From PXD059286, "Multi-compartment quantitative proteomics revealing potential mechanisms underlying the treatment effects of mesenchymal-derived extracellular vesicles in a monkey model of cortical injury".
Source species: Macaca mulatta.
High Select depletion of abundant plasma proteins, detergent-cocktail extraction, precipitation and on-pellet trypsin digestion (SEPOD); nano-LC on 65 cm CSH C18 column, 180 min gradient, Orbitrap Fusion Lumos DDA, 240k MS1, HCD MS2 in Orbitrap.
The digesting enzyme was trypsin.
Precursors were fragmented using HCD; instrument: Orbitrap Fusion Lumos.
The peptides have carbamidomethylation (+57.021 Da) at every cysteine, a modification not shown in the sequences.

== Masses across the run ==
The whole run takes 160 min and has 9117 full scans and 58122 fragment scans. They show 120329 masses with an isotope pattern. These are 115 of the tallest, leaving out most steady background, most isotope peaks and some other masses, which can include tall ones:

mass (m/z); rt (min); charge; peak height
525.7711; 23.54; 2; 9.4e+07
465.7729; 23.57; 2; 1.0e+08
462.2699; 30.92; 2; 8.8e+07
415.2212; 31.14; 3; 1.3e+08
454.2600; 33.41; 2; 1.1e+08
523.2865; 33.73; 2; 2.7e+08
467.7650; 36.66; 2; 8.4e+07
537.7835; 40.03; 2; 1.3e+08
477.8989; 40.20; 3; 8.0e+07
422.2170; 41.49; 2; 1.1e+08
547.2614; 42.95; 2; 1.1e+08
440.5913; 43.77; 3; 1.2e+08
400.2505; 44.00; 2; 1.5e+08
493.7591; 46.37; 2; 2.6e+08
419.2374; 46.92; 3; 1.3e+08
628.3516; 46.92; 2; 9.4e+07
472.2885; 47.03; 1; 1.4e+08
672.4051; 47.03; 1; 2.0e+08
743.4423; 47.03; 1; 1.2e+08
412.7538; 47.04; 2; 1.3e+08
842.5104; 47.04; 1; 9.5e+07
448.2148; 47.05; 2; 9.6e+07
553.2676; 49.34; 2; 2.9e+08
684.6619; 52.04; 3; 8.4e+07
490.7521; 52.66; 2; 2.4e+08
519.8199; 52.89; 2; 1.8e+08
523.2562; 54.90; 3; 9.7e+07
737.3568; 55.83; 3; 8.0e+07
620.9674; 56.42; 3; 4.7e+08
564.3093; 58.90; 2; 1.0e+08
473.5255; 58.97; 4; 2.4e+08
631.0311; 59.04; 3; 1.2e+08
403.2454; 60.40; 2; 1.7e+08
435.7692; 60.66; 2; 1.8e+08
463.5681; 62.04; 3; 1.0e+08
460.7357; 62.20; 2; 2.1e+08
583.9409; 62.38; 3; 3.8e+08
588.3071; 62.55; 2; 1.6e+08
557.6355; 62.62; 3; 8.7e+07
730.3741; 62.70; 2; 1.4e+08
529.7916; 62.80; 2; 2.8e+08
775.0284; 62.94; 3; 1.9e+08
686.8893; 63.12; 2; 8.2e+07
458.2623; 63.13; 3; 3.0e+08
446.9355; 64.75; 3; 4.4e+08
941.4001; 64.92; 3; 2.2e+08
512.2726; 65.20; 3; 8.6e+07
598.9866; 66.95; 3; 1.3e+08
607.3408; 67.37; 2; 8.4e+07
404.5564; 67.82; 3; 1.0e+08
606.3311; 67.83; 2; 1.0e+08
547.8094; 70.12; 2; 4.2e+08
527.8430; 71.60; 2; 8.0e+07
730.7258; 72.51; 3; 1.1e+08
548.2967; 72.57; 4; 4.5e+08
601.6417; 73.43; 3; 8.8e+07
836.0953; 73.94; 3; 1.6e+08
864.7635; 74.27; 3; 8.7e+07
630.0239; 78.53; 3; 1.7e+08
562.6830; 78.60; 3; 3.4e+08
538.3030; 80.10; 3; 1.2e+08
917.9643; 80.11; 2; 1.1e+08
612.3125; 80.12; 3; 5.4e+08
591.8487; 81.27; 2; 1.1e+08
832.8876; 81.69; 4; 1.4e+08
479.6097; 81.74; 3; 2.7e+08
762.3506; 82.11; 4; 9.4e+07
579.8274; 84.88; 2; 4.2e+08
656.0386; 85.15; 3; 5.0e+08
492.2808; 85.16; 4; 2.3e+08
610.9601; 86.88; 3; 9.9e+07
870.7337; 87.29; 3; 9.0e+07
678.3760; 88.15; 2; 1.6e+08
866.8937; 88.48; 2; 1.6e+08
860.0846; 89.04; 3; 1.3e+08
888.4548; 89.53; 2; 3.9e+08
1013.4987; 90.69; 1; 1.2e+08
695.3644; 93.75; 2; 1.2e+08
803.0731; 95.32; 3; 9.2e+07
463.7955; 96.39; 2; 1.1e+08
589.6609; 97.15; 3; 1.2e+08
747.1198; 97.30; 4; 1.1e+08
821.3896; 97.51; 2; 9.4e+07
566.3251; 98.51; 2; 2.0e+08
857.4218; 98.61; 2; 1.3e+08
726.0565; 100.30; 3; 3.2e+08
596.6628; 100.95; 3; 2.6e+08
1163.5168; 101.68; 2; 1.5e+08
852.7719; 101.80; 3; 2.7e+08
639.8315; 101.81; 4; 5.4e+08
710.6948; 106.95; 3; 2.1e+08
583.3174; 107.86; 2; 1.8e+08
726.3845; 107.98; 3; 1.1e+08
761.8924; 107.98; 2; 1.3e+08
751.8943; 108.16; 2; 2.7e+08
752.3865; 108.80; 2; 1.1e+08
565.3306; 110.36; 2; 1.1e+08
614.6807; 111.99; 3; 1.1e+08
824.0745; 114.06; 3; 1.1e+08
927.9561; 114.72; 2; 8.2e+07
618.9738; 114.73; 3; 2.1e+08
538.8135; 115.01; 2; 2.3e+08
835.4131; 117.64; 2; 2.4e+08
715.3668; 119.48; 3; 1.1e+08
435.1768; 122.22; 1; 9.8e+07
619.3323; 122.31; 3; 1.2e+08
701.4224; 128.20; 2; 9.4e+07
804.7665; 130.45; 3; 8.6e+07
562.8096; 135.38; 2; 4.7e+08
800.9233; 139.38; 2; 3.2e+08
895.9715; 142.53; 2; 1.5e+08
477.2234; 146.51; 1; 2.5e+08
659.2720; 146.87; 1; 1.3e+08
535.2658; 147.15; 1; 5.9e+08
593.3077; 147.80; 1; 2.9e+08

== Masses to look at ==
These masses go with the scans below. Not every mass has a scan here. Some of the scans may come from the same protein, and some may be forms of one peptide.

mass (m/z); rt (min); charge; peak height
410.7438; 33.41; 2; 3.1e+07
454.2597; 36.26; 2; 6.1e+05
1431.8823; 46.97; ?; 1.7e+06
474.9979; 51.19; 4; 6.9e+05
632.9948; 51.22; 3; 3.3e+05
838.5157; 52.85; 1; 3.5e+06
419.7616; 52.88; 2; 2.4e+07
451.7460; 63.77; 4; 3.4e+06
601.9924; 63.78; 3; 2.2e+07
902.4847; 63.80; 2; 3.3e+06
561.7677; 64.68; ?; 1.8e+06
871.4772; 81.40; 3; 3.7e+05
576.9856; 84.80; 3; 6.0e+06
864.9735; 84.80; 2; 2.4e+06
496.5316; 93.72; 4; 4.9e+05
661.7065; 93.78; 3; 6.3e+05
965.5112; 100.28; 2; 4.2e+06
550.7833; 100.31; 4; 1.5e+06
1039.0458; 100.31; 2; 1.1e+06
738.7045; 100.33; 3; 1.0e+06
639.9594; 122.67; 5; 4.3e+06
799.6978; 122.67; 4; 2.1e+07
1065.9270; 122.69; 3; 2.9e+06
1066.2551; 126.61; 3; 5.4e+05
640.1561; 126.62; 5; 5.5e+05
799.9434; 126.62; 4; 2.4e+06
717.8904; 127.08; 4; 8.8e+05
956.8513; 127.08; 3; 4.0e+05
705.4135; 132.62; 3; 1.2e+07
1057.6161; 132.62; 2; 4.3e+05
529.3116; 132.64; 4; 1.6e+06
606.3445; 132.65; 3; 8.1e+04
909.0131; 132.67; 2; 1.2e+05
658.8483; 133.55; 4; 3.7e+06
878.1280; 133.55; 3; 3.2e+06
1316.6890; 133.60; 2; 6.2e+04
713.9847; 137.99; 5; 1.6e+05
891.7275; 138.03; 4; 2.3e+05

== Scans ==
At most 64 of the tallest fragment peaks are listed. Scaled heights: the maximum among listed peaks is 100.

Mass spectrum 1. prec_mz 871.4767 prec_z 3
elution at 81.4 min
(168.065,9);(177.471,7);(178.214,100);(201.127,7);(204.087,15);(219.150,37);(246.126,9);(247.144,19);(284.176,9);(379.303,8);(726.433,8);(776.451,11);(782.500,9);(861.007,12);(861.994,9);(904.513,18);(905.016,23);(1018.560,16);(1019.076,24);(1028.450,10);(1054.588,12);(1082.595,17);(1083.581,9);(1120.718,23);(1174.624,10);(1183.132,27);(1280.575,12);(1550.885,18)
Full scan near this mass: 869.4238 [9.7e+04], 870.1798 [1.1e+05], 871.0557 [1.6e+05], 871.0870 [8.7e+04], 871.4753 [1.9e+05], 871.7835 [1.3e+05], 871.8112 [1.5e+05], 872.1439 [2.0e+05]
Possible peptides:
1. VFSNGADLSGITEEAPLKLSKAVHK isolated at M+1: probable, 90%
From: Alpha-1-antitrypsin (SERPINA1, F6U0C8)
Matched peaks: {"219.150": "a2", "247.144": "b2", "284.176": "y2", "782.500": "y7", "861.007": "y16++", "904.513": "y17++", "905.016": "y17++ iso1", "1018.560": "y19++", "1082.595": "y21++", "1120.718": "y10", "1174.624": "y23-NH3++", "1183.132": "y23++", "1550.885": "y14"}

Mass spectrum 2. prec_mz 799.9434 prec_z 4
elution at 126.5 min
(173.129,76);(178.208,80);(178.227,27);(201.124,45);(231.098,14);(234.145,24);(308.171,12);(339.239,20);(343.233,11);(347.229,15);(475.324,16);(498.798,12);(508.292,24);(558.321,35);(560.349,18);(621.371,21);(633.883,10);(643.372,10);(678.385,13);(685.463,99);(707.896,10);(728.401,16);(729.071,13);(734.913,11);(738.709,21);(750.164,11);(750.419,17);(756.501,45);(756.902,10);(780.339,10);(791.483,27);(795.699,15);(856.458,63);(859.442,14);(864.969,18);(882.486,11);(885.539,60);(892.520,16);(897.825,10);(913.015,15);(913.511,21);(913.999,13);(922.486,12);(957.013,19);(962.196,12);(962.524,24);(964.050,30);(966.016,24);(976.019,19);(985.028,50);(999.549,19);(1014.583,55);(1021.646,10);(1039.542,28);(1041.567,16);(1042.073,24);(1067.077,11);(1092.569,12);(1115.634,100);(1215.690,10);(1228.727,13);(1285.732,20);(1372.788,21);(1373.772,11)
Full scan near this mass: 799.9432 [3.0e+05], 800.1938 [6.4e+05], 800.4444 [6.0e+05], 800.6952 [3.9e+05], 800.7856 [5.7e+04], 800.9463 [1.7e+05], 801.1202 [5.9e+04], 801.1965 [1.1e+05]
Possible peptides:
1. TVLGHLGITKVFSN[+0.9840]GADLSGITEEAPLKLSK: secure, 99%
From: Alpha-1-antitrypsin (SERPINA1, F6U0C8)
Matched peaks: {"173.129": "a2", "201.124": "b2", "231.098": "int TE", "234.145": "y2", "308.171": "int LGH", "339.239": "int PLK", "343.233": "y6++", "347.229": "y3", "475.324": "y4", "498.798": "y9-H2O++", "508.292": "b5", "558.321": "y10++", "560.349": "b11++", "621.371": "b6", "633.883": "b12++", "643.372": "y12++", "685.463": "y6", "728.401": "b22+++", "734.913": "b14++", "756.501": "y7", "791.483": "b8", "856.458": "b17++", "864.969": "y17++", "885.539": "y8", "892.520": "b9", "922.486": "y18++", "966.016": "y19++", "976.019": "b20-H2O++", "985.028": "b20++", "999.549": "y29+++", "1014.583": "y9", "1039.542": "y20++", "1041.567": "b21++", "1042.073": "b21++ iso1", "1115.634": "y10", "1228.727": "y11", "1285.732": "y12", "1372.788": "y13"}

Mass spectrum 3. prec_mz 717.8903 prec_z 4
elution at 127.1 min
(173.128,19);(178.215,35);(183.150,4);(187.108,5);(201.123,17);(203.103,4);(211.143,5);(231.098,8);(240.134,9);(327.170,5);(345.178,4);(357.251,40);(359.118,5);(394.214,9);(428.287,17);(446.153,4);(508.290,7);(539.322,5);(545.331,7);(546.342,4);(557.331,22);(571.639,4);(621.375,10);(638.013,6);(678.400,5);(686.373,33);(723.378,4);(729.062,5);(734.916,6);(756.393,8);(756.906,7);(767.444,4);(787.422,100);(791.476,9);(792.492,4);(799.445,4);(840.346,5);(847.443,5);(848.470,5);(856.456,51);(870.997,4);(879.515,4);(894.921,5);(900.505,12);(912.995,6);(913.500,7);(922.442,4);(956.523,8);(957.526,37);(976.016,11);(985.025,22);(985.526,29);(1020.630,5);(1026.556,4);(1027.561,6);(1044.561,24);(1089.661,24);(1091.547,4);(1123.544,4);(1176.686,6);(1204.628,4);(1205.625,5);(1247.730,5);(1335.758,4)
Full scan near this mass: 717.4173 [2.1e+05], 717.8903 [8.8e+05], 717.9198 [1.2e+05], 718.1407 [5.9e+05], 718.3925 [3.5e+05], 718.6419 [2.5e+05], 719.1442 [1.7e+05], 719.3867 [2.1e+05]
Compared with scan 2, the neutral mass is about 328.21 Da lighter. Recurring here: that scan's b2, b5, b6, b8, b14++, b17++ and b20++. Shifted by that mass: scan 2's y6 to 357.251 (y3 here), y7 to 428.287 (y4 here), y8 to 557.331 (y5 here), y9 to 686.373 (y6 here), y10 to 787.422 (y7 here).
Possible peptides:
1. TVLGHLGITKVFSN[+0.9840]GADLSGITEEAPLK: probable, 90%
From: Alpha-1-antitrypsin (SERPINA1, F6U0C8)
Matched peaks: {"173.128": "a2", "183.150": "int PL-CO", "201.123": "b2", "203.103": "int TE-CO", "211.143": "int PL", "231.098": "int TE", "357.251": "y3", "359.118": "int N[+0.9840]GAD", "394.214": "y7++", "428.287": "y4", "508.290": "b5", "539.322": "y5-H2O", "557.331": "y5", "621.375": "b6", "638.013": "b19+++", "678.400": "b7", "686.373": "y6", "734.916": "b14++", "787.422": "y7", "791.476": "b8", "847.443": "b17-H2O++", "856.456": "b17++", "900.505": "y8", "912.995": "b18++", "913.500": "b18++ iso1", "956.523": "b19++", "957.526": "y9", "976.016": "b20-H2O++", "985.025": "b20++", "985.526": "b20++ iso1", "1020.630": "b10", "1026.556": "y10-H2O", "1044.561": "y10"}

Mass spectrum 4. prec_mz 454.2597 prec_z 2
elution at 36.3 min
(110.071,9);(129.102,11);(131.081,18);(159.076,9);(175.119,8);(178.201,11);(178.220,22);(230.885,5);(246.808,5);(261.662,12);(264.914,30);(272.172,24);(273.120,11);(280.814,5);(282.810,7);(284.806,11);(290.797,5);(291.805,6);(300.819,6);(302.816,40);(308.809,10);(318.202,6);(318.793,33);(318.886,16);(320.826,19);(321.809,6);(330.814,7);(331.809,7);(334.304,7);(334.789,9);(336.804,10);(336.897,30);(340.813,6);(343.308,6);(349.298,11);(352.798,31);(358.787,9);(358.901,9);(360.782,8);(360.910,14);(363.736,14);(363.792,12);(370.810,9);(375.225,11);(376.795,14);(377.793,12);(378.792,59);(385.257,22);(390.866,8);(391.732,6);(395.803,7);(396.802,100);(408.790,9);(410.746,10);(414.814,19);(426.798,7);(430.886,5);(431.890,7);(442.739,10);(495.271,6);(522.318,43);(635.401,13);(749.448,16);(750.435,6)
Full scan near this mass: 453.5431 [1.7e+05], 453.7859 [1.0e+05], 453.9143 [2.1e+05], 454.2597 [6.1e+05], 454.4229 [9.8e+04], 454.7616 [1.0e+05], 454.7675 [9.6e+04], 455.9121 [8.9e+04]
Possible peptides:
1. SANLHLPR: secure, 99%
From: Alpha-1-antitrypsin (SERPINA1, F6U0C8)
Matched peaks: {"110.071": "Imm-H", "131.081": "a2", "159.076": "b2", "175.119": "y1", "261.662": "y4++", "272.172": "y2", "273.120": "b3", "318.202": "y5++", "375.225": "y6++", "385.257": "y3", "410.746": "y7++", "522.318": "y4", "635.401": "y5", "749.448": "y6"}

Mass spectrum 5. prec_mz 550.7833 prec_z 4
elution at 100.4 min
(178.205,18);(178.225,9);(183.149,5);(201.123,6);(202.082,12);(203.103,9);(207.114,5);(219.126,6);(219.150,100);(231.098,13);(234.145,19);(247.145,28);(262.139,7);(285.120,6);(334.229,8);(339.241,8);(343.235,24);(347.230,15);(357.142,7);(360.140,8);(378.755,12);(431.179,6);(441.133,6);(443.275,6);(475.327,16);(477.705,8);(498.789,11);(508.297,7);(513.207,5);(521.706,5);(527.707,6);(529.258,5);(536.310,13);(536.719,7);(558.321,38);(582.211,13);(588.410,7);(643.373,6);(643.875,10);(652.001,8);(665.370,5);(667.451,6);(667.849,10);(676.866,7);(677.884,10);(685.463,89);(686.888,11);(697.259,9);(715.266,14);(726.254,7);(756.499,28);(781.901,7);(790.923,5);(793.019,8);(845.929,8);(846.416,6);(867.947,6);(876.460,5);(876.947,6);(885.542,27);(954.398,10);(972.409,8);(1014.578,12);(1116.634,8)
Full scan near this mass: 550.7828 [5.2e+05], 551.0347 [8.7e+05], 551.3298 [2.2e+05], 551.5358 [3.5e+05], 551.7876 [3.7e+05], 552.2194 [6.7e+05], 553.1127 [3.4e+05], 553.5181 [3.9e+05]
Compared with scan 2, this peptide measures about 996.64 Da lighter. The peaks in common include scan 2's y4, y6, y6++, y7, y8, y9, y10++ and y12++.
Possible peptides:
1. VFSNGADLSGITEEAPLKLSK plus an aluminium ion in place of three protons (+23.958 Da), site not determined: probable, 90%
From: Alpha-1-antitrypsin (SERPINA1, F6U0C8)
Matched peaks: {"201.123": "int LS", "202.082": "int SN", "203.103": "int TE-CO", "219.150": "a2", "231.098": "int TE", "234.145": "y2", "247.145": "b2", "334.229": "y6-H2O++", "339.241": "int PLK", "343.235": "y6++", "347.230": "y3", "360.140": "int TEE", "378.755": "y7++", "431.179": "int TEEA", "443.275": "y8++", "475.327": "y4", "498.789": "y9-H2O++", "558.321": "y10++", "588.410": "y5", "643.373": "y12++", "643.875": "y12++ iso1", "652.001": "y19+++", "667.451": "y6-H2O", "677.884": "y13-H2O++", "685.463": "y6", "686.888": "y13++", "697.259": "b7-H2O", "715.266": "b7", "756.499": "y7", "867.947": "y17-H2O++", "876.947": "y17++", "885.542": "y8", "954.398": "b10-H2O", "972.409": "b10", "1014.578": "y9"}

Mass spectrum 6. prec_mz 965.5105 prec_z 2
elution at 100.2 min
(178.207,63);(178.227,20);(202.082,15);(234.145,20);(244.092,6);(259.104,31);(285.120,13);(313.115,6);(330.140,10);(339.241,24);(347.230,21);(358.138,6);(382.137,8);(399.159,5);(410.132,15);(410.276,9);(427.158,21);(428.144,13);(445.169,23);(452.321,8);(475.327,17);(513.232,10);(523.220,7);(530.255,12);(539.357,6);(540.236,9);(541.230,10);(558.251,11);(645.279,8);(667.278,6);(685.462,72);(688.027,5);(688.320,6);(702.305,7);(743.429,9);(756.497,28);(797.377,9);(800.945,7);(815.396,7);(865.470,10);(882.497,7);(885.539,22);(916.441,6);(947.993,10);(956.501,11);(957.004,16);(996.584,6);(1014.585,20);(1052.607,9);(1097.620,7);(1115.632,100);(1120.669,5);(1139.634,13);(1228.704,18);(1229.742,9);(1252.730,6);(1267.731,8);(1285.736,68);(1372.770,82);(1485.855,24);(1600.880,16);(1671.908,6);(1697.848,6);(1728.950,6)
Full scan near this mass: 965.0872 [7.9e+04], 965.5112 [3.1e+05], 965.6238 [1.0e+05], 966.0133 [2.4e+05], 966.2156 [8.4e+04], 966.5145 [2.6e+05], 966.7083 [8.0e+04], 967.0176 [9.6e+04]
Relative to scan 5, the neutral mass is about 270.10 Da lighter. The two peak together, so the shorter may have broken off the longer in the ion source. Recurring here: that scan's y2, y3, y4, y6, y7, y8 and y9. Moved by the same mass: that scan's b7 to 445.169 (b5 here), b10 to 702.305 (b8 here).
Possible peptides:
1. SNGADLSGITEEAPLKLSK: secure, 99%
From: Alpha-1-antitrypsin (SERPINA1, F6U0C8)
Matched peaks: {"202.082": "b2", "234.145": "y2", "244.092": "int GAD", "259.104": "b3", "313.115": "b4-NH3", "330.140": "b4", "339.241": "int PLK", "347.230": "y3", "358.138": "int NGAD", "410.276": "int APLK", "427.158": "b5-H2O", "428.144": "b5-NH3", "445.169": "b5", "452.321": "int PLKL", "475.327": "y4", "530.255": "a6", "539.357": "int PLKLS", "540.236": "b6-H2O", "541.230": "b6-NH3", "558.251": "b6", "645.279": "b7", "685.462": "y6", "702.305": "b8", "743.429": "y14++", "756.497": "y7", "797.377": "b9-H2O", "800.945": "y15++", "815.396": "b9", "885.539": "y8", "916.441": "b10", "956.501": "precursor-H2O++", "957.004": "precursor-NH3++", "996.584": "y9-H2O", "1014.585": "y9", "1097.620": "y10-H2O", "1115.632": "y10", "1228.704": "y11", "1267.731": "y12-H2O", "1285.736": "y12", "1372.770": "y13", "1485.855": "y14", "1600.880": "y15", "1671.908": "y16", "1728.950": "y17"}

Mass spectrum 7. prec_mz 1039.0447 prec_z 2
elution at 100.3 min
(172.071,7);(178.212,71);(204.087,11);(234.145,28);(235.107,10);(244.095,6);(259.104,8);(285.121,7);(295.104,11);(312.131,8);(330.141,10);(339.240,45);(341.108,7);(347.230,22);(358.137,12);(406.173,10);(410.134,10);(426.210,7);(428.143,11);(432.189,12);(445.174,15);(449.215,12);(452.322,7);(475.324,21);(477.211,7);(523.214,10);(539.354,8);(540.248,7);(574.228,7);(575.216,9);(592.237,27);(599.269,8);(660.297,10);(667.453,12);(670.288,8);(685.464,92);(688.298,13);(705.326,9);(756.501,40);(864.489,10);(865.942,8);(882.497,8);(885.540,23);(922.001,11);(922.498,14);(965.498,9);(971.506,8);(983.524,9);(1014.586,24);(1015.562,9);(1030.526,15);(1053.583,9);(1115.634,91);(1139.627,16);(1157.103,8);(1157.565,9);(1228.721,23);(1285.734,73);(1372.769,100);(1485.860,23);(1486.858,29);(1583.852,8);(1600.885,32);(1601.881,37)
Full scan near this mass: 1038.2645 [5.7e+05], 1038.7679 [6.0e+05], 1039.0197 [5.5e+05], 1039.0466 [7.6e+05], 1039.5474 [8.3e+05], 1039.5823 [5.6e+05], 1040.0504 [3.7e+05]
Relative to scan 6, this peptide measures about 147.07 Da heavier. The two peak together, so the shorter may have broken off the longer in the ion source. The peaks in common include that scan's y8, y9, y10, y11, y12, y13, y14 and y15. Shifted by that mass: that scan's b3 to 406.173 (b4 here), b4 to 477.211 (b5 here), b5 to 592.237 (b6 here), b6 to 705.326 (b7 here).
Possible peptides:
1. FSNGADLSGITEEAPLKLSK: secure, 99%
From: Alpha-1-antitrypsin (SERPINA1, F6U0C8)
Matched peaks: {"172.071": "int NG", "234.145": "y2", "235.107": "b2", "244.095": "int GAD", "259.104": "int SNG", "330.141": "int SNGA", "339.240": "int PLK", "347.230": "y3", "358.137": "int NGAD", "406.173": "b4", "449.215": "a5", "452.322": "int PLKL", "475.324": "y4", "477.211": "b5", "539.354": "int PLKLS", "574.228": "b6-H2O", "575.216": "b6-NH3", "592.237": "b6", "667.453": "y6-H2O", "685.464": "y6", "688.298": "b7-NH3", "705.326": "b7", "756.501": "y7", "865.942": "b17++", "885.540": "y8", "922.001": "y18++", "922.498": "y18++ iso1", "1014.586": "y9", "1030.526": "precursor-NH3++", "1115.634": "y10", "1228.721": "y11", "1285.734": "y12", "1372.769": "y13", "1485.860": "y14", "1486.858": "y14 iso1", "1583.852": "y15-NH3", "1600.885": "y15", "1601.881": "y15 iso1"}

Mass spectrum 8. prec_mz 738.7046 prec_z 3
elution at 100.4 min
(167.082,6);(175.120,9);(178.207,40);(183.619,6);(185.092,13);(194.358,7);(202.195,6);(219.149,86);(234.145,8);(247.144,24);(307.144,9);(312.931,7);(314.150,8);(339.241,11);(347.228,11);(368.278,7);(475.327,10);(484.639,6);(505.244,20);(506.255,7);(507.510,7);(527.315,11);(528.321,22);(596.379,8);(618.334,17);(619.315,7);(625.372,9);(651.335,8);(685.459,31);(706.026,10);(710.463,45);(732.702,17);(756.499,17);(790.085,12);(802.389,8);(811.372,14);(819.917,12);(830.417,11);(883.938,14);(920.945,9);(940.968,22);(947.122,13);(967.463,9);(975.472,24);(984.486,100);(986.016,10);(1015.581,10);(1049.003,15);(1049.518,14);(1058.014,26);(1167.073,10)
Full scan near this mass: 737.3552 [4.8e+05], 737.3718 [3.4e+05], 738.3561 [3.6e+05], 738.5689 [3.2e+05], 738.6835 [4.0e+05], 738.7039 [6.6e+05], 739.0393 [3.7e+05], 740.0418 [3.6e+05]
Against scan 5, this peptide measures about 13.99 Da heavier. Recurring here: scan 5's b2, y2, y3, y4, y6 and y7. Shifted by that mass, divided by the ion's charge: that scan's y17++ to 883.938.
Possible peptides:
1. VFSNGADLSGITEEAPLKLSK plus a calcium ion in place of two protons (+37.947 Da), site not determined: probable, 90%
From: Alpha-1-antitrypsin (SERPINA1, F6U0C8)
Matched peaks: {"219.149": "a2", "234.145": "y2", "247.144": "b2", "339.241": "int PLK", "347.228": "y3", "475.327": "y4", "505.244": "b5", "685.459": "y6", "732.702": "precursor-H2O+++", "756.499": "y7", "819.917": "y15++", "883.938": "y17++", "940.968": "y18++", "975.472": "y19-H2O++", "984.486": "y19++", "1049.003": "y20-H2O++", "1049.518": "y20-NH3++", "1058.014": "y20++"}

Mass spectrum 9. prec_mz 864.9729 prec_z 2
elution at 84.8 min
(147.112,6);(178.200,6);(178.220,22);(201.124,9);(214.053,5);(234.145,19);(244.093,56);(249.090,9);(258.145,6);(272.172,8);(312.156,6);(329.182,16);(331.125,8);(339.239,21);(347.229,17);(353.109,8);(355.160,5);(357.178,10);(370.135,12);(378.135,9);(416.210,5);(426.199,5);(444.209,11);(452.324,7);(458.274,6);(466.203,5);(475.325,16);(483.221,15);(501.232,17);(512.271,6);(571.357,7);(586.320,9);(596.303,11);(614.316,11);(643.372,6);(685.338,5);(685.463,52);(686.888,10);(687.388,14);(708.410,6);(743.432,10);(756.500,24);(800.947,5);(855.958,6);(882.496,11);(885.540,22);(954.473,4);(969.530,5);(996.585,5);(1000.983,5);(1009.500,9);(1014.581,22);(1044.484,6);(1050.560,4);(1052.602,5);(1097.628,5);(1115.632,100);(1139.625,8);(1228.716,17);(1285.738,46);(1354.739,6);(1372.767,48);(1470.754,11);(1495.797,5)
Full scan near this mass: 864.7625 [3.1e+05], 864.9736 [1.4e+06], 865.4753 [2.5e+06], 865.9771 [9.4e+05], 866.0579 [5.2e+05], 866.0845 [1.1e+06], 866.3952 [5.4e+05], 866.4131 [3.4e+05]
Compared with scan 6, the neutral mass is about 201.08 Da lighter. Shared peaks include scan 6's y8, y9, y10, y11, y12, y13, y14++ and y15++. Moved by the same mass: that scan's b5 to 244.093 (b3 here), b6 to 357.178 (b4 here), b7 to 444.209 (b5 here), b8 to 501.232 (b6 here), b9 to 614.316 (b7 here).
Possible peptides:
1. GADLSGITEEAPLKLSK: secure, 99%
From: Alpha-1-antitrypsin (SERPINA1, F6U0C8)
Matched peaks: {"147.112": "y1", "201.124": "int LS", "234.145": "y2", "244.093": "b3", "258.145": "int LSG", "329.182": "a4", "339.239": "int PLK", "347.229": "y3", "357.178": "b4", "426.199": "b5-H2O", "444.209": "b5", "452.324": "int PLKL", "475.325": "y4", "483.221": "b6-H2O", "501.232": "b6", "586.320": "a7", "596.303": "b7-H2O", "614.316": "b7", "643.372": "y12++", "685.463": "y6", "686.888": "y13++", "687.388": "y13++ iso1", "743.432": "y14++", "756.500": "y7", "800.947": "y15++", "885.540": "y8", "1014.581": "y9", "1044.484": "b11", "1097.628": "y10-H2O", "1115.632": "y10", "1228.716": "y11", "1285.738": "y12", "1372.767": "y13", "1495.797": "b15"}

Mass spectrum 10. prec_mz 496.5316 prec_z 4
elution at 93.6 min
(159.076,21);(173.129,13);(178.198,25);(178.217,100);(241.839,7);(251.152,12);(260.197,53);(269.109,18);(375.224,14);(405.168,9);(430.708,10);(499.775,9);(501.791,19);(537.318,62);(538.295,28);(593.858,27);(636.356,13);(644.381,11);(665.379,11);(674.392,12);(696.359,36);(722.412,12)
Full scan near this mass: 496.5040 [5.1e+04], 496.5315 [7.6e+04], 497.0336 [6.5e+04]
Possible peptides:
1. SANLHLPRLAITGTYDLK: secure, 99%
From: Alpha-1-antitrypsin (SERPINA1, F6U0C8)
Matched peaks: {"159.076": "b2", "251.152": "int LH", "260.197": "y2", "375.224": "y3", "501.791": "b9++", "537.318": "b10++", "538.295": "y4", "593.858": "b11++", "636.356": "b6", "644.381": "b12++", "665.379": "y12-H2O++", "674.392": "y12++", "696.359": "y6", "722.412": "y13-NH3++"}

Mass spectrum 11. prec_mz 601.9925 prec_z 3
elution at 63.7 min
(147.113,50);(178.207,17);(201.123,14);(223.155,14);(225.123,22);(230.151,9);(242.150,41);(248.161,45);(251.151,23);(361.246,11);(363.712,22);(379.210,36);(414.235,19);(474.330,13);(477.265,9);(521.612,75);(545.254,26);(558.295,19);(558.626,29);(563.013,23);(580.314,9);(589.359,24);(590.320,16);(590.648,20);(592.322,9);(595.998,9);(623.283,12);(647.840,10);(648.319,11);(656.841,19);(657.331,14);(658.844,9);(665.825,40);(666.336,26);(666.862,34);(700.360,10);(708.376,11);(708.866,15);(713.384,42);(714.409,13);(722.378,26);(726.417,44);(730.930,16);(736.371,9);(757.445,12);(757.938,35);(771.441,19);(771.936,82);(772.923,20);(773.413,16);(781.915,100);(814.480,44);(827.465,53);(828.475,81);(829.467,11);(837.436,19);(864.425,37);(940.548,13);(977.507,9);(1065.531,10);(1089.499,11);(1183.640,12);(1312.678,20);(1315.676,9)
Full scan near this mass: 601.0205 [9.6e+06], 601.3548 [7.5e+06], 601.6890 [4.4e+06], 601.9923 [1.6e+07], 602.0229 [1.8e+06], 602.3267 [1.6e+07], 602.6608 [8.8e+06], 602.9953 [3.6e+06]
Possible peptides:
1. LQHLENELTHDIITK: secure, 99%
From: Alpha-1-antitrypsin (SERPINA1, F6U0C8)
Matched peaks: {"147.113": "y1", "223.155": "int HL-CO", "225.123": "b2-NH3", "230.151": "y2-H2O", "242.150": "b2", "248.161": "y2", "251.151": "int HL", "361.246": "y3", "363.712": "y6++", "379.210": "b3", "414.235": "y7++", "474.330": "y4", "521.612": "y13+++", "589.359": "y5", "592.322": "y10++", "647.840": "y11-H2O++", "656.841": "y11++", "665.825": "b11++", "713.384": "y12++", "726.417": "y6", "781.915": "y13++", "827.465": "y7", "837.436": "y14-NH3++", "864.425": "b7", "940.548": "y8", "977.507": "b8", "1183.640": "y10", "1312.678": "y11"}

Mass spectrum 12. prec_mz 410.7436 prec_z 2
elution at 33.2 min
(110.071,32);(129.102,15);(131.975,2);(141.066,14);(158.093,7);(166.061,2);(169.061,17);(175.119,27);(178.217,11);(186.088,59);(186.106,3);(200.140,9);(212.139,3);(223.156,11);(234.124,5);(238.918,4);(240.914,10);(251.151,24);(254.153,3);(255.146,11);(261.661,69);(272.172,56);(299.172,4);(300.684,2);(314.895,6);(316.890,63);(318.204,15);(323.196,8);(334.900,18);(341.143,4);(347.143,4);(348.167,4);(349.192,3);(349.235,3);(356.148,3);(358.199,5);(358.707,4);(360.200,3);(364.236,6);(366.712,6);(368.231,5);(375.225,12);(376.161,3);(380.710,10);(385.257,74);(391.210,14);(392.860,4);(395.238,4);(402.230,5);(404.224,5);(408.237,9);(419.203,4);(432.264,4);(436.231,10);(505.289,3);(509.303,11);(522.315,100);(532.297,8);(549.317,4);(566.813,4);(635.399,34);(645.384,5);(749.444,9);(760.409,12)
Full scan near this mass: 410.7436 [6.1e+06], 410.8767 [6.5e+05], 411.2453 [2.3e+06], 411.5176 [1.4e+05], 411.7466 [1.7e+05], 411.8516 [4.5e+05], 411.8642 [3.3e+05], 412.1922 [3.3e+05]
Relative to scan 4, this peptide measures about 87.03 Da lighter. Shared peaks include scan 4's y2, y3, y4, y4++, y5, y5++, y6 and y6++. Shifted by that mass: that scan's b3 to 186.088 (b2 here).
Possible peptides:
1. ANLHLPR: secure, 99%
From: Alpha-1-antitrypsin (SERPINA1, F6U0C8)
Matched peaks: {"110.071": "Imm-H", "158.093": "a2", "169.061": "b2-NH3", "175.119": "y1", "186.088": "b2", "223.156": "int LH-CO", "251.151": "int LH", "255.146": "y2-NH3", "261.661": "y4++", "272.172": "y2", "299.172": "b3", "318.204": "y5++", "364.236": "int LHL", "366.712": "y6-NH3++", "368.231": "y3-NH3", "375.225": "y6++", "385.257": "y3", "402.230": "precursor-NH3++", "408.237": "a4", "419.203": "b4-NH3", "436.231": "b4", "505.289": "y4-NH3", "522.315": "y4", "549.317": "b5", "635.399": "y5", "749.444": "y6"}

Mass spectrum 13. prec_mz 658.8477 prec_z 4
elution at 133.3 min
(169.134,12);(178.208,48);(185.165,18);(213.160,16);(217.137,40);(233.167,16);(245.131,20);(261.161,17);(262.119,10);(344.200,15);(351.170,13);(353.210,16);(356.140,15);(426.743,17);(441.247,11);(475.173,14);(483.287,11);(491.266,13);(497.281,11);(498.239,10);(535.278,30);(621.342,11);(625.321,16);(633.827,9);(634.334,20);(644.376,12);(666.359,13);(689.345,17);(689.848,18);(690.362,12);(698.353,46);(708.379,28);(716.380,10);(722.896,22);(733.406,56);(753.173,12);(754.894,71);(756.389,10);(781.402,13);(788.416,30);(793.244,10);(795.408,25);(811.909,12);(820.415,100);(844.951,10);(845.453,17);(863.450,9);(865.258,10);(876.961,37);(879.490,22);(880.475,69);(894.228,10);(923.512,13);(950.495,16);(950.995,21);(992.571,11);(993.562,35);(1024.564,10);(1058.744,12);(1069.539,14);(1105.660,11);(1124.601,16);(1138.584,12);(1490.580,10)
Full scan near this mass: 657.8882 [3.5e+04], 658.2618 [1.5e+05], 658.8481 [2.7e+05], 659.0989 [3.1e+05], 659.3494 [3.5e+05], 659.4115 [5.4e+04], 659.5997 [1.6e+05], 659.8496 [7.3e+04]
Possible peptides:
1. FNKPFVFLMIEQNTKSPLFM[+15.9949]GK: secure, 99%
From: Alpha-1-antitrypsin (SERPINA1, F6U0C8)
Matched peaks: {"233.167": "int FL-CO", "245.131": "int PF", "261.161": "int FL", "262.119": "b2", "344.200": "int PFV", "351.170": "y3", "491.266": "int PFVF", "497.281": "b8++", "498.239": "y4", "625.321": "y11-NH3++", "633.827": "y11++", "634.334": "b5", "644.376": "y6-CH4SO", "689.345": "y12-H2O++", "689.848": "y12-NH3++", "698.353": "y12++", "708.379": "y6", "716.380": "b6-NH3", "722.896": "y13-CH4SO++", "733.406": "b6", "754.894": "y13++", "788.416": "y14-CH4SO++", "795.408": "y7", "811.909": "y14-NH3++", "820.415": "y14++", "863.450": "b7-NH3", "876.961": "y15++", "880.475": "b7", "923.512": "y8", "950.495": "y16++", "950.995": "y16++ iso1", "993.562": "b8", "1024.564": "y9", "1124.601": "b9", "1138.584": "y10"}

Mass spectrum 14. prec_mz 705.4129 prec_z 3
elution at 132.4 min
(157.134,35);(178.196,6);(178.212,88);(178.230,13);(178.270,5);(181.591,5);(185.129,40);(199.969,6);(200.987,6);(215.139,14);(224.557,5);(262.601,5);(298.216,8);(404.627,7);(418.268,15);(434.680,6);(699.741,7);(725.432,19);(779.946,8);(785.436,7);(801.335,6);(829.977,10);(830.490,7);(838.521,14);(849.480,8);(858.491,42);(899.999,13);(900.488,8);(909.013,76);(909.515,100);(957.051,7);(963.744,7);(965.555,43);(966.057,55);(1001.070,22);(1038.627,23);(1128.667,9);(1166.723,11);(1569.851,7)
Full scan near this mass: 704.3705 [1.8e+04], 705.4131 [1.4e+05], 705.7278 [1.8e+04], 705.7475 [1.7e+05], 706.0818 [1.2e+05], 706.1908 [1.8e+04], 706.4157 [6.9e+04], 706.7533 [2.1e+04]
Possible peptides:
1. LAITGTYDLKTVLGHLGITK: secure, 99%
From: Alpha-1-antitrypsin (SERPINA1, F6U0C8)
Matched peaks: {"157.134": "a2", "185.129": "b2", "215.139": "int IT", "298.216": "b3", "418.268": "y4", "699.741": "precursor-NH3+++", "725.432": "y7", "829.977": "y15++", "838.521": "y8", "849.480": "y16-H2O++", "858.491": "y16++", "899.999": "y17-H2O++", "900.488": "y17-NH3++", "909.013": "y17++", "909.515": "y17++ iso1", "957.051": "y18-NH3++", "965.555": "y18++", "966.057": "y18++ iso1", "1001.070": "y19++", "1038.627": "y10", "1166.723": "y11"}

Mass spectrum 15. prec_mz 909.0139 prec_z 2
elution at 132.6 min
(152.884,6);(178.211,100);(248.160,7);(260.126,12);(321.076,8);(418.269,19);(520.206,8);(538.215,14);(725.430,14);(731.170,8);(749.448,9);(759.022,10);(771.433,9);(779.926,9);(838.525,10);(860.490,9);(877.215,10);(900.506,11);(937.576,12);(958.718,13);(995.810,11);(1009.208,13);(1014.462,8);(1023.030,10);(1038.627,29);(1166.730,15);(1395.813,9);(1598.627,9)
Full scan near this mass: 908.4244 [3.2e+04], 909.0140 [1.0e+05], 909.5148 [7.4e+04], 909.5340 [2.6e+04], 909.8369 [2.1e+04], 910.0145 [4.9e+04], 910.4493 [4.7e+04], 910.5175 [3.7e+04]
Relative to scan 14, this peptide measures about 297.20 Da lighter. Shared peaks include that scan's y4, y7, y8, y10 and y11.
Possible peptides:
1. TGTYDLKTVLGHLGITK: secure, 99%
From: Alpha-1-antitrypsin (SERPINA1, F6U0C8)
Matched peaks: {"248.160": "y2", "260.126": "b3", "418.269": "y4", "520.206": "b5-H2O", "538.215": "b5", "725.430": "y7", "838.525": "y8", "900.506": "precursor-NH3++", "937.576": "y9", "1038.627": "y10", "1166.730": "y11"}

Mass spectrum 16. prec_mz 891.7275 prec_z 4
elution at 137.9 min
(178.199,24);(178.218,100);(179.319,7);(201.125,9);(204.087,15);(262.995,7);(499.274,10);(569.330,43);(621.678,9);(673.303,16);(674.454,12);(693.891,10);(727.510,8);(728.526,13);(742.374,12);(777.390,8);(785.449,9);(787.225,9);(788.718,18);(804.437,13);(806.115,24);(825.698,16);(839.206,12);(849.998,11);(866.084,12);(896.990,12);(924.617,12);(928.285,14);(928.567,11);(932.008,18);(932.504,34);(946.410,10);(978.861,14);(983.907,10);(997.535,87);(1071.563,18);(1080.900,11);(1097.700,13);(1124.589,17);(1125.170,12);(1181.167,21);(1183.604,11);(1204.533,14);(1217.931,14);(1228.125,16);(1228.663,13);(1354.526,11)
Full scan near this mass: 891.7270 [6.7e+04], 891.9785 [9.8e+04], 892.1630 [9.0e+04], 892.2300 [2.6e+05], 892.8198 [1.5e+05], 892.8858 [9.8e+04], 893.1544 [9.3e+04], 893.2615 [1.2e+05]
Possible peptides:
1. AVHKAVLTIDEKGTEAAGAMFLEAIPMSIPPEVK: uncertain, 60%
From: Alpha-1-antitrypsin (SERPINA1, F6U0C8), if the peptide is right
Matched peaks: {"499.274": "y9++", "569.330": "y5", "621.678": "b19+++", "932.008": "b19++", "932.504": "b27+++", "997.535": "y9", "1183.604": "b23-NH3++"}

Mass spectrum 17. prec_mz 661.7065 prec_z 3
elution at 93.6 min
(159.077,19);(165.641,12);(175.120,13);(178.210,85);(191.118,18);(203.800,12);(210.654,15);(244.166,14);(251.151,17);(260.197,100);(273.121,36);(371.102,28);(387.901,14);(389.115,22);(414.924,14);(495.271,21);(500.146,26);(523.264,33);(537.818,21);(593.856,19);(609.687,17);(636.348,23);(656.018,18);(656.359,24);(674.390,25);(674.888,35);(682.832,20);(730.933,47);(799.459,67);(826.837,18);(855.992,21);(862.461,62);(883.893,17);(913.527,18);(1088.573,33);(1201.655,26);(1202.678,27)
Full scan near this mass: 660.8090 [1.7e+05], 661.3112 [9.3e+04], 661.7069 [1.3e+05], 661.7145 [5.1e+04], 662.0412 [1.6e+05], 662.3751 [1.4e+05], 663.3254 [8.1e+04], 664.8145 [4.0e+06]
The same neutral mass as scan 10, at another charge and at about the same time. The peaks in common include that scan's b2, b6, b11++, y2 and y12++.
Possible peptides:
1. SANLHLPRLAITGTYDLK: probable, 90%
From: Alpha-1-antitrypsin (SERPINA1, F6U0C8)
Matched peaks: {"159.077": "b2", "251.151": "int LH", "260.197": "y2", "273.121": "b3", "495.271": "a5", "523.264": "b5", "593.856": "b11++", "636.348": "b6", "674.390": "y12++", "674.888": "y12++ iso1", "730.933": "y13++", "799.459": "y14++", "862.461": "b16++"}

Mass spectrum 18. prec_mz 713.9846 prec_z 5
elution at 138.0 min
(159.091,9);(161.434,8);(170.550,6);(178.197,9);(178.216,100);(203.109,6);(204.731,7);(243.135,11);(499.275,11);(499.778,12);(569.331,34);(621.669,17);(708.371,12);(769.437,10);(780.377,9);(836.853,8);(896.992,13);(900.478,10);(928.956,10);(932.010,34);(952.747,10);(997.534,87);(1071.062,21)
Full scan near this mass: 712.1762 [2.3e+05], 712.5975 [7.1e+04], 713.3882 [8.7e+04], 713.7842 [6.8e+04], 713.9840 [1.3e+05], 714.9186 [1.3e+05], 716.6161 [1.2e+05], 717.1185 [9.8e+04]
Possible peptides:
1. AVHKAVLTIDEKGTEAAGAMFLEAIPMSIPPEVK isolated at M+2: uncertain, 60%
From: Alpha-1-antitrypsin (SERPINA1, F6U0C8), if the peptide is right
Matched peaks: {"243.135": "int LE", "499.275": "y9++", "499.778": "y9++ iso1", "569.331": "y5", "621.669": "b19+++", "769.437": "y7", "900.478": "y8", "932.010": "b19++", "997.534": "y9", "1071.062": "b21++"}

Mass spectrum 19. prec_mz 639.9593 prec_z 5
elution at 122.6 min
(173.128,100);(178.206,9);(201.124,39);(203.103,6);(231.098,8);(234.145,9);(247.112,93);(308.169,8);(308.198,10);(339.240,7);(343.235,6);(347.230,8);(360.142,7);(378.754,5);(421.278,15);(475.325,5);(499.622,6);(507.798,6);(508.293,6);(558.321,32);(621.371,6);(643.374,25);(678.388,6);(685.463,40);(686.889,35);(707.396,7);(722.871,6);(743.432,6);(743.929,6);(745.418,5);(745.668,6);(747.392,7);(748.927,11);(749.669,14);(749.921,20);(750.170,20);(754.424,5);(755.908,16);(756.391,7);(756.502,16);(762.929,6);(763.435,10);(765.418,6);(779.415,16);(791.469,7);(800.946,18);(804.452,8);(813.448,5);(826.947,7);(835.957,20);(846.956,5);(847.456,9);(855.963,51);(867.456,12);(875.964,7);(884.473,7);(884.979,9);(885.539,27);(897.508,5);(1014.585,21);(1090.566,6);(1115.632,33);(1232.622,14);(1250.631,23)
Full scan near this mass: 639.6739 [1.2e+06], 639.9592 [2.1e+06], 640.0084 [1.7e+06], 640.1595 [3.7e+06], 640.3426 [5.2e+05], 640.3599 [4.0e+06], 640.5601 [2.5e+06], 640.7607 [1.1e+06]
Compared with scan 2, the neutral mass is about 0.98 Da lighter. Shared peaks include scan 2's y6, y6++, y7, y8, y9, y10, y10++ and y12++. Moved by the same mass, divided by the ion's charge: scan 2's b17++ to 855.963.
Possible peptides:
1. TVLGHLGITKVFSNGADLSGITEEAPLKLSK: secure, 99%
From: Alpha-1-antitrypsin (SERPINA1, F6U0C8)
Matched peaks: {"173.128": "a2", "201.124": "b2", "203.103": "int TE-CO", "231.098": "int TE", "234.145": "y2", "339.240": "int PLK", "343.235": "y6++", "347.230": "y3", "360.142": "int TEE", "378.754": "y7++", "475.325": "y4", "507.798": "y9++", "508.293": "b5", "558.321": "y10++", "621.371": "b6", "643.374": "y12++", "685.463": "y6", "686.889": "y13++", "743.432": "y14++", "743.929": "y14++ iso1", "754.424": "b15-NH3++", "756.502": "y7", "762.929": "b15++", "763.435": "b15++ iso1", "800.946": "y15++", "846.956": "b17-H2O++", "847.456": "b17-NH3++", "855.963": "b17++", "885.539": "y8", "1014.585": "y9", "1115.632": "y10"}

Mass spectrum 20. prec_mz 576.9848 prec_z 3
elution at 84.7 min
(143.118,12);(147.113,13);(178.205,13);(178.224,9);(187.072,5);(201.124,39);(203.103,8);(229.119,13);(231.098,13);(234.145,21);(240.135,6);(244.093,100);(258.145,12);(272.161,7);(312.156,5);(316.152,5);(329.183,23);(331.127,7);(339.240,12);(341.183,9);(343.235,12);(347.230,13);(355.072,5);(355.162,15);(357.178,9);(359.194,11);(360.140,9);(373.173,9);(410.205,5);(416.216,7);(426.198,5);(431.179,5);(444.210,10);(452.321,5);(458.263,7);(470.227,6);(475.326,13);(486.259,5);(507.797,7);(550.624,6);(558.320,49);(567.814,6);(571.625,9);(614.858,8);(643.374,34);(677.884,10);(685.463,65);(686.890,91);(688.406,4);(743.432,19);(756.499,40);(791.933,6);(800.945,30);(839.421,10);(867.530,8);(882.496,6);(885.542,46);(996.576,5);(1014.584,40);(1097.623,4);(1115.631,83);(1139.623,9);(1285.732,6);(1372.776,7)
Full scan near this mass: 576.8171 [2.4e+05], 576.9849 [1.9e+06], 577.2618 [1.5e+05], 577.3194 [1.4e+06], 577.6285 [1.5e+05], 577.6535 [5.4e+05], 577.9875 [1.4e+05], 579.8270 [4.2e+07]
The same neutral mass as scan 9, at another charge and at about the same time. Shared peaks include scan 9's y9, y10, y12, y12++, y13, y13++, y14++ and y15++.
Possible peptides:
1. GADLSGITEEAPLKLSK: secure, 99%
From: Alpha-1-antitrypsin (SERPINA1, F6U0C8)
Matched peaks: {"147.113": "y1", "187.072": "int AD", "201.124": "int LS", "203.103": "int TE-CO", "229.119": "int DL", "231.098": "int TE", "234.145": "y2", "240.135": "int LSG-H2O", "244.093": "b3", "258.145": "int LSG", "272.161": "int GIT", "316.152": "int DLS", "329.183": "a4", "339.240": "int PLK", "343.235": "y6++", "347.230": "y3", "357.178": "b4", "359.194": "int SGIT", "360.140": "int TEE", "373.173": "int DLSG", "416.216": "a5", "426.198": "b5-H2O", "431.179": "int TEEA", "444.210": "b5", "452.321": "int PLKL", "475.326": "y4", "507.797": "y9++", "558.320": "y10++", "614.858": "y11++", "643.374": "y12++", "677.884": "y13-H2O++", "685.463": "y6", "686.890": "y13++", "743.432": "y14++", "756.499": "y7", "800.945": "y15++", "867.530": "y8-H2O", "885.542": "y8", "996.576": "y9-H2O", "1014.584": "y9", "1097.623": "y10-H2O", "1115.631": "y10", "1285.732": "y12", "1372.776": "y13"}

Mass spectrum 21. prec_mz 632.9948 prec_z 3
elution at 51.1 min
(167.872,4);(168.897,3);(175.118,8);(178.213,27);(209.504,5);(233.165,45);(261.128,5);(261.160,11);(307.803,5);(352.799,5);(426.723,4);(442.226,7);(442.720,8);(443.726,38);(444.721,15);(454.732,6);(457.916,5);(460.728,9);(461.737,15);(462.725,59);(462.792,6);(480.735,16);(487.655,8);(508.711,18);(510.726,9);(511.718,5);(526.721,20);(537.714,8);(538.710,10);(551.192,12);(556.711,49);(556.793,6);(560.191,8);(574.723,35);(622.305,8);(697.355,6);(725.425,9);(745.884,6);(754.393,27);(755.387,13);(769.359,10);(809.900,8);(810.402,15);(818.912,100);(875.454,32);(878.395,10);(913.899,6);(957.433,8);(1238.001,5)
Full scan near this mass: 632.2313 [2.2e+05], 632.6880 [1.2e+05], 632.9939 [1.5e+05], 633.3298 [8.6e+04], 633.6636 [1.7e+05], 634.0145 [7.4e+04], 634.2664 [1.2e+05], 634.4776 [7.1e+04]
Possible peptides:
1. FLENENSRSANLHLPR: probable, 90%
From: Alpha-1-antitrypsin (SERPINA1, F6U0C8)
Matched peaks: {"175.118": "y1", "233.165": "a2", "261.160": "b2", "745.884": "y13-NH3++", "754.393": "y13++", "809.900": "y14-H2O++", "810.402": "y14-NH3++", "818.912": "y14++", "875.454": "y15++"}

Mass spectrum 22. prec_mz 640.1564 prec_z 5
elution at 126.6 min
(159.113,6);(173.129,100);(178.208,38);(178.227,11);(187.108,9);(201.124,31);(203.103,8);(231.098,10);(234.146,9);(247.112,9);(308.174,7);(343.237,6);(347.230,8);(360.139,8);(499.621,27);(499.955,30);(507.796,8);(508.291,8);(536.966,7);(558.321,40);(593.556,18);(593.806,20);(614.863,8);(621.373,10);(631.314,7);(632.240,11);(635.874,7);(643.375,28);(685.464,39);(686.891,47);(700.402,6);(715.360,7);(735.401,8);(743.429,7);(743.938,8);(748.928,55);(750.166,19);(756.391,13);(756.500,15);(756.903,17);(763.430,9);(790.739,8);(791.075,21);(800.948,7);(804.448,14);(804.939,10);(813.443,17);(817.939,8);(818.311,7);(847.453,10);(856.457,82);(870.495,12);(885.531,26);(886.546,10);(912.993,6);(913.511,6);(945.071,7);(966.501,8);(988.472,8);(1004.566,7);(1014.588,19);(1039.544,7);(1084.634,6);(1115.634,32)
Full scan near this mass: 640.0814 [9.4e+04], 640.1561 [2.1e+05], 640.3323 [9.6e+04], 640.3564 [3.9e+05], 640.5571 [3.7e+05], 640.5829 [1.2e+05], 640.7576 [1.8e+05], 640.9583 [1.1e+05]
The same neutral mass as scan 2, at another charge and at about the same time. Recurring here: scan 2's y6, y6++, y7, y9, y10, y10++, y12++ and y20++.
Possible peptides:
1. TVLGHLGITKVFSN[+0.9840]GADLSGITEEAPLKLSK: probable, 90%
From: Alpha-1-antitrypsin (SERPINA1, F6U0C8)
Matched peaks: {"159.113": "y4+++", "173.129": "a2", "201.124": "b2", "203.103": "int TE-CO", "231.098": "int TE", "234.146": "y2", "308.174": "int LGH", "343.237": "y6++", "347.230": "y3", "360.139": "int TEE", "507.796": "y9++", "508.291": "b5", "558.321": "y10++", "614.863": "y11++", "621.373": "b6", "643.375": "y12++", "685.464": "y6", "686.891": "y13++", "743.429": "y14++", "756.500": "y7", "763.430": "b15++", "800.948": "y15++", "847.453": "b17-H2O++", "856.457": "b17++", "912.993": "b18++", "1014.588": "y9", "1039.544": "y20++", "1115.634": "y10"}

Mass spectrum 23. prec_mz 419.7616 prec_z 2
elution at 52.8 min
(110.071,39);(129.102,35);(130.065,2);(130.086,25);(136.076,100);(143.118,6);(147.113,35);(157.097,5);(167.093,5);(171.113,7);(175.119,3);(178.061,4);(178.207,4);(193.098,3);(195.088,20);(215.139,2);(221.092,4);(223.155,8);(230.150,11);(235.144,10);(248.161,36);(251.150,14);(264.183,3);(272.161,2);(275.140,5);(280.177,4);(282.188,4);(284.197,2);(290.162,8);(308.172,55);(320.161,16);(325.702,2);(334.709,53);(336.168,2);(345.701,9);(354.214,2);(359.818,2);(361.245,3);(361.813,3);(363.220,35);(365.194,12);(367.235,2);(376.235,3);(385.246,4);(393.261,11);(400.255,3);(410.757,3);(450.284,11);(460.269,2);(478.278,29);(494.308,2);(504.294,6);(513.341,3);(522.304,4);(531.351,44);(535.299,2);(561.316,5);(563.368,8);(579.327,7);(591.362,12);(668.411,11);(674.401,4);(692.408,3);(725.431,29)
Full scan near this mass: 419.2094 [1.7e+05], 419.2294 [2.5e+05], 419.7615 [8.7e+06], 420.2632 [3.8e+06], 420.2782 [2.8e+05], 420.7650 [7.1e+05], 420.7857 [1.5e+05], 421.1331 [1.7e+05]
Possible peptides:
1. LGHLGITK: secure, 99%
From: Alpha-1-antitrypsin (SERPINA1, F6U0C8)
Matched peaks: {"110.071": "Imm-H", "129.102": "y1-H2O", "130.086": "y1-NH3", "143.118": "a2", "147.113": "y1", "167.093": "int GH-CO", "171.113": "b2", "195.088": "int GH", "215.139": "int IT", "223.155": "int HL-CO", "230.150": "y2-H2O", "248.161": "y2", "251.150": "int HL", "272.161": "int GIT", "280.177": "a3", "284.197": "int LGI", "290.162": "b3-H2O", "308.172": "b3", "325.702": "y6-H2O++", "334.709": "y6++", "354.214": "y7-H2O++", "361.245": "y3", "363.220": "y7++", "365.194": "int GHLG", "385.246": "int LGIT", "400.255": "y4-H2O", "410.757": "precursor-H2O++", "450.284": "a5", "460.269": "b5-H2O", "478.278": "b5", "513.341": "y5-H2O", "531.351": "y5", "563.368": "a6", "591.362": "b6", "668.411": "y6", "674.401": "b7-H2O", "692.408": "b7", "725.431": "y7"}

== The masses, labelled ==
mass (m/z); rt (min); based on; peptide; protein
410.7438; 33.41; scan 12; ANLHLPR; SERPINA1
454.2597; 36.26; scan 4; SANLHLPR; SERPINA1
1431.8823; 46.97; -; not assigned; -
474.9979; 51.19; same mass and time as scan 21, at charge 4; FLENENSRSANLHLPR; SERPINA1
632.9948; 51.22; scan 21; FLENENSRSANLHLPR; SERPINA1
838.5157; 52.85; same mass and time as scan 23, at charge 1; LGHLGITK; SERPINA1
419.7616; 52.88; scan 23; LGHLGITK; SERPINA1
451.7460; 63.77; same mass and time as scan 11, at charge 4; LQHLENELTHDIITK; SERPINA1
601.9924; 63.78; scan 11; LQHLENELTHDIITK; SERPINA1
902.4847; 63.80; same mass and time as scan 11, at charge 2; LQHLENELTHDIITK; SERPINA1
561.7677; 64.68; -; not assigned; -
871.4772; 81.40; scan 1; VFSNGADLSGITEEAPLKLSKAVHK isolated at M+1; SERPINA1
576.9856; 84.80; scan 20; GADLSGITEEAPLKLSK; SERPINA1
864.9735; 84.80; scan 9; GADLSGITEEAPLKLSK; SERPINA1
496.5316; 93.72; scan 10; SANLHLPRLAITGTYDLK; SERPINA1
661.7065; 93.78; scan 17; SANLHLPRLAITGTYDLK; SERPINA1
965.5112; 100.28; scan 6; SNGADLSGITEEAPLKLSK; SERPINA1
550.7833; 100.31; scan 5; VFSNGADLSGITEEAPLKLSK with an aluminium ion in place of three protons (+23.958 Da) (unlocalised); SERPINA1
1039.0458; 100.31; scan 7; FSNGADLSGITEEAPLKLSK; SERPINA1
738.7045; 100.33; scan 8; VFSNGADLSGITEEAPLKLSK + a calcium ion in place of two protons (+37.947 Da) (site open); SERPINA1
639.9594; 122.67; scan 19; TVLGHLGITKVFSNGADLSGITEEAPLKLSK; SERPINA1
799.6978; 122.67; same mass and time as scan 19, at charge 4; TVLGHLGITKVFSNGADLSGITEEAPLKLSK; SERPINA1
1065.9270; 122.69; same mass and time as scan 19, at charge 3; TVLGHLGITKVFSNGADLSGITEEAPLKLSK; SERPINA1
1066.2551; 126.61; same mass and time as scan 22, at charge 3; TVLGHLGITKVFSN[+0.9840]GADLSGITEEAPLKLSK; SERPINA1
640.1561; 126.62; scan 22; TVLGHLGITKVFSN[+0.9840]GADLSGITEEAPLKLSK; SERPINA1
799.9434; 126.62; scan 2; TVLGHLGITKVFSN[+0.9840]GADLSGITEEAPLKLSK; SERPINA1
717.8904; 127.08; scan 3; TVLGHLGITKVFSN[+0.9840]GADLSGITEEAPLK; SERPINA1
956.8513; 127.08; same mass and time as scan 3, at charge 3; TVLGHLGITKVFSN[+0.9840]GADLSGITEEAPLK; SERPINA1
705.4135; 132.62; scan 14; LAITGTYDLKTVLGHLGITK; SERPINA1
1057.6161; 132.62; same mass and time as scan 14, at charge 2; LAITGTYDLKTVLGHLGITK; SERPINA1
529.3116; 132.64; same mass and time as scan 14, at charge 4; LAITGTYDLKTVLGHLGITK; SERPINA1
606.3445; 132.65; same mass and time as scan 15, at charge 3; TGTYDLKTVLGHLGITK; SERPINA1
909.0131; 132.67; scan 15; TGTYDLKTVLGHLGITK; SERPINA1
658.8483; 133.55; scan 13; FNKPFVFLMIEQNTKSPLFM[+15.9949]GK; SERPINA1
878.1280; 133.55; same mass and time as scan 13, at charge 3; FNKPFVFLMIEQNTKSPLFM[+15.9949]GK; SERPINA1
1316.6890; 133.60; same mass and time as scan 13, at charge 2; FNKPFVFLMIEQNTKSPLFM[+15.9949]GK; SERPINA1
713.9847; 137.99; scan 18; AVHKAVLTIDEKGTEAAGAMFLEAIPMSIPPEVK isolated at M+2 (uncertain); SERPINA1, if the peptide is right
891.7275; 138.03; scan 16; AVHKAVLTIDEKGTEAAGAMFLEAIPMSIPPEVK (uncertain); SERPINA1, if the peptide is right

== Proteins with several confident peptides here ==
- Scans 1, 2, 3, 4, 5, 6, 7, 8, 9, 10, 11, 12, 13, 14, 15, 17, 19, 20, 21, 22 and 23: 16 peptides of Alpha-1-antitrypsin (SERPINA1, F6U0C8). These scans cover residues 324-399 and 430-451 of its 458 residues. Scans 16 and 18 may belong here too.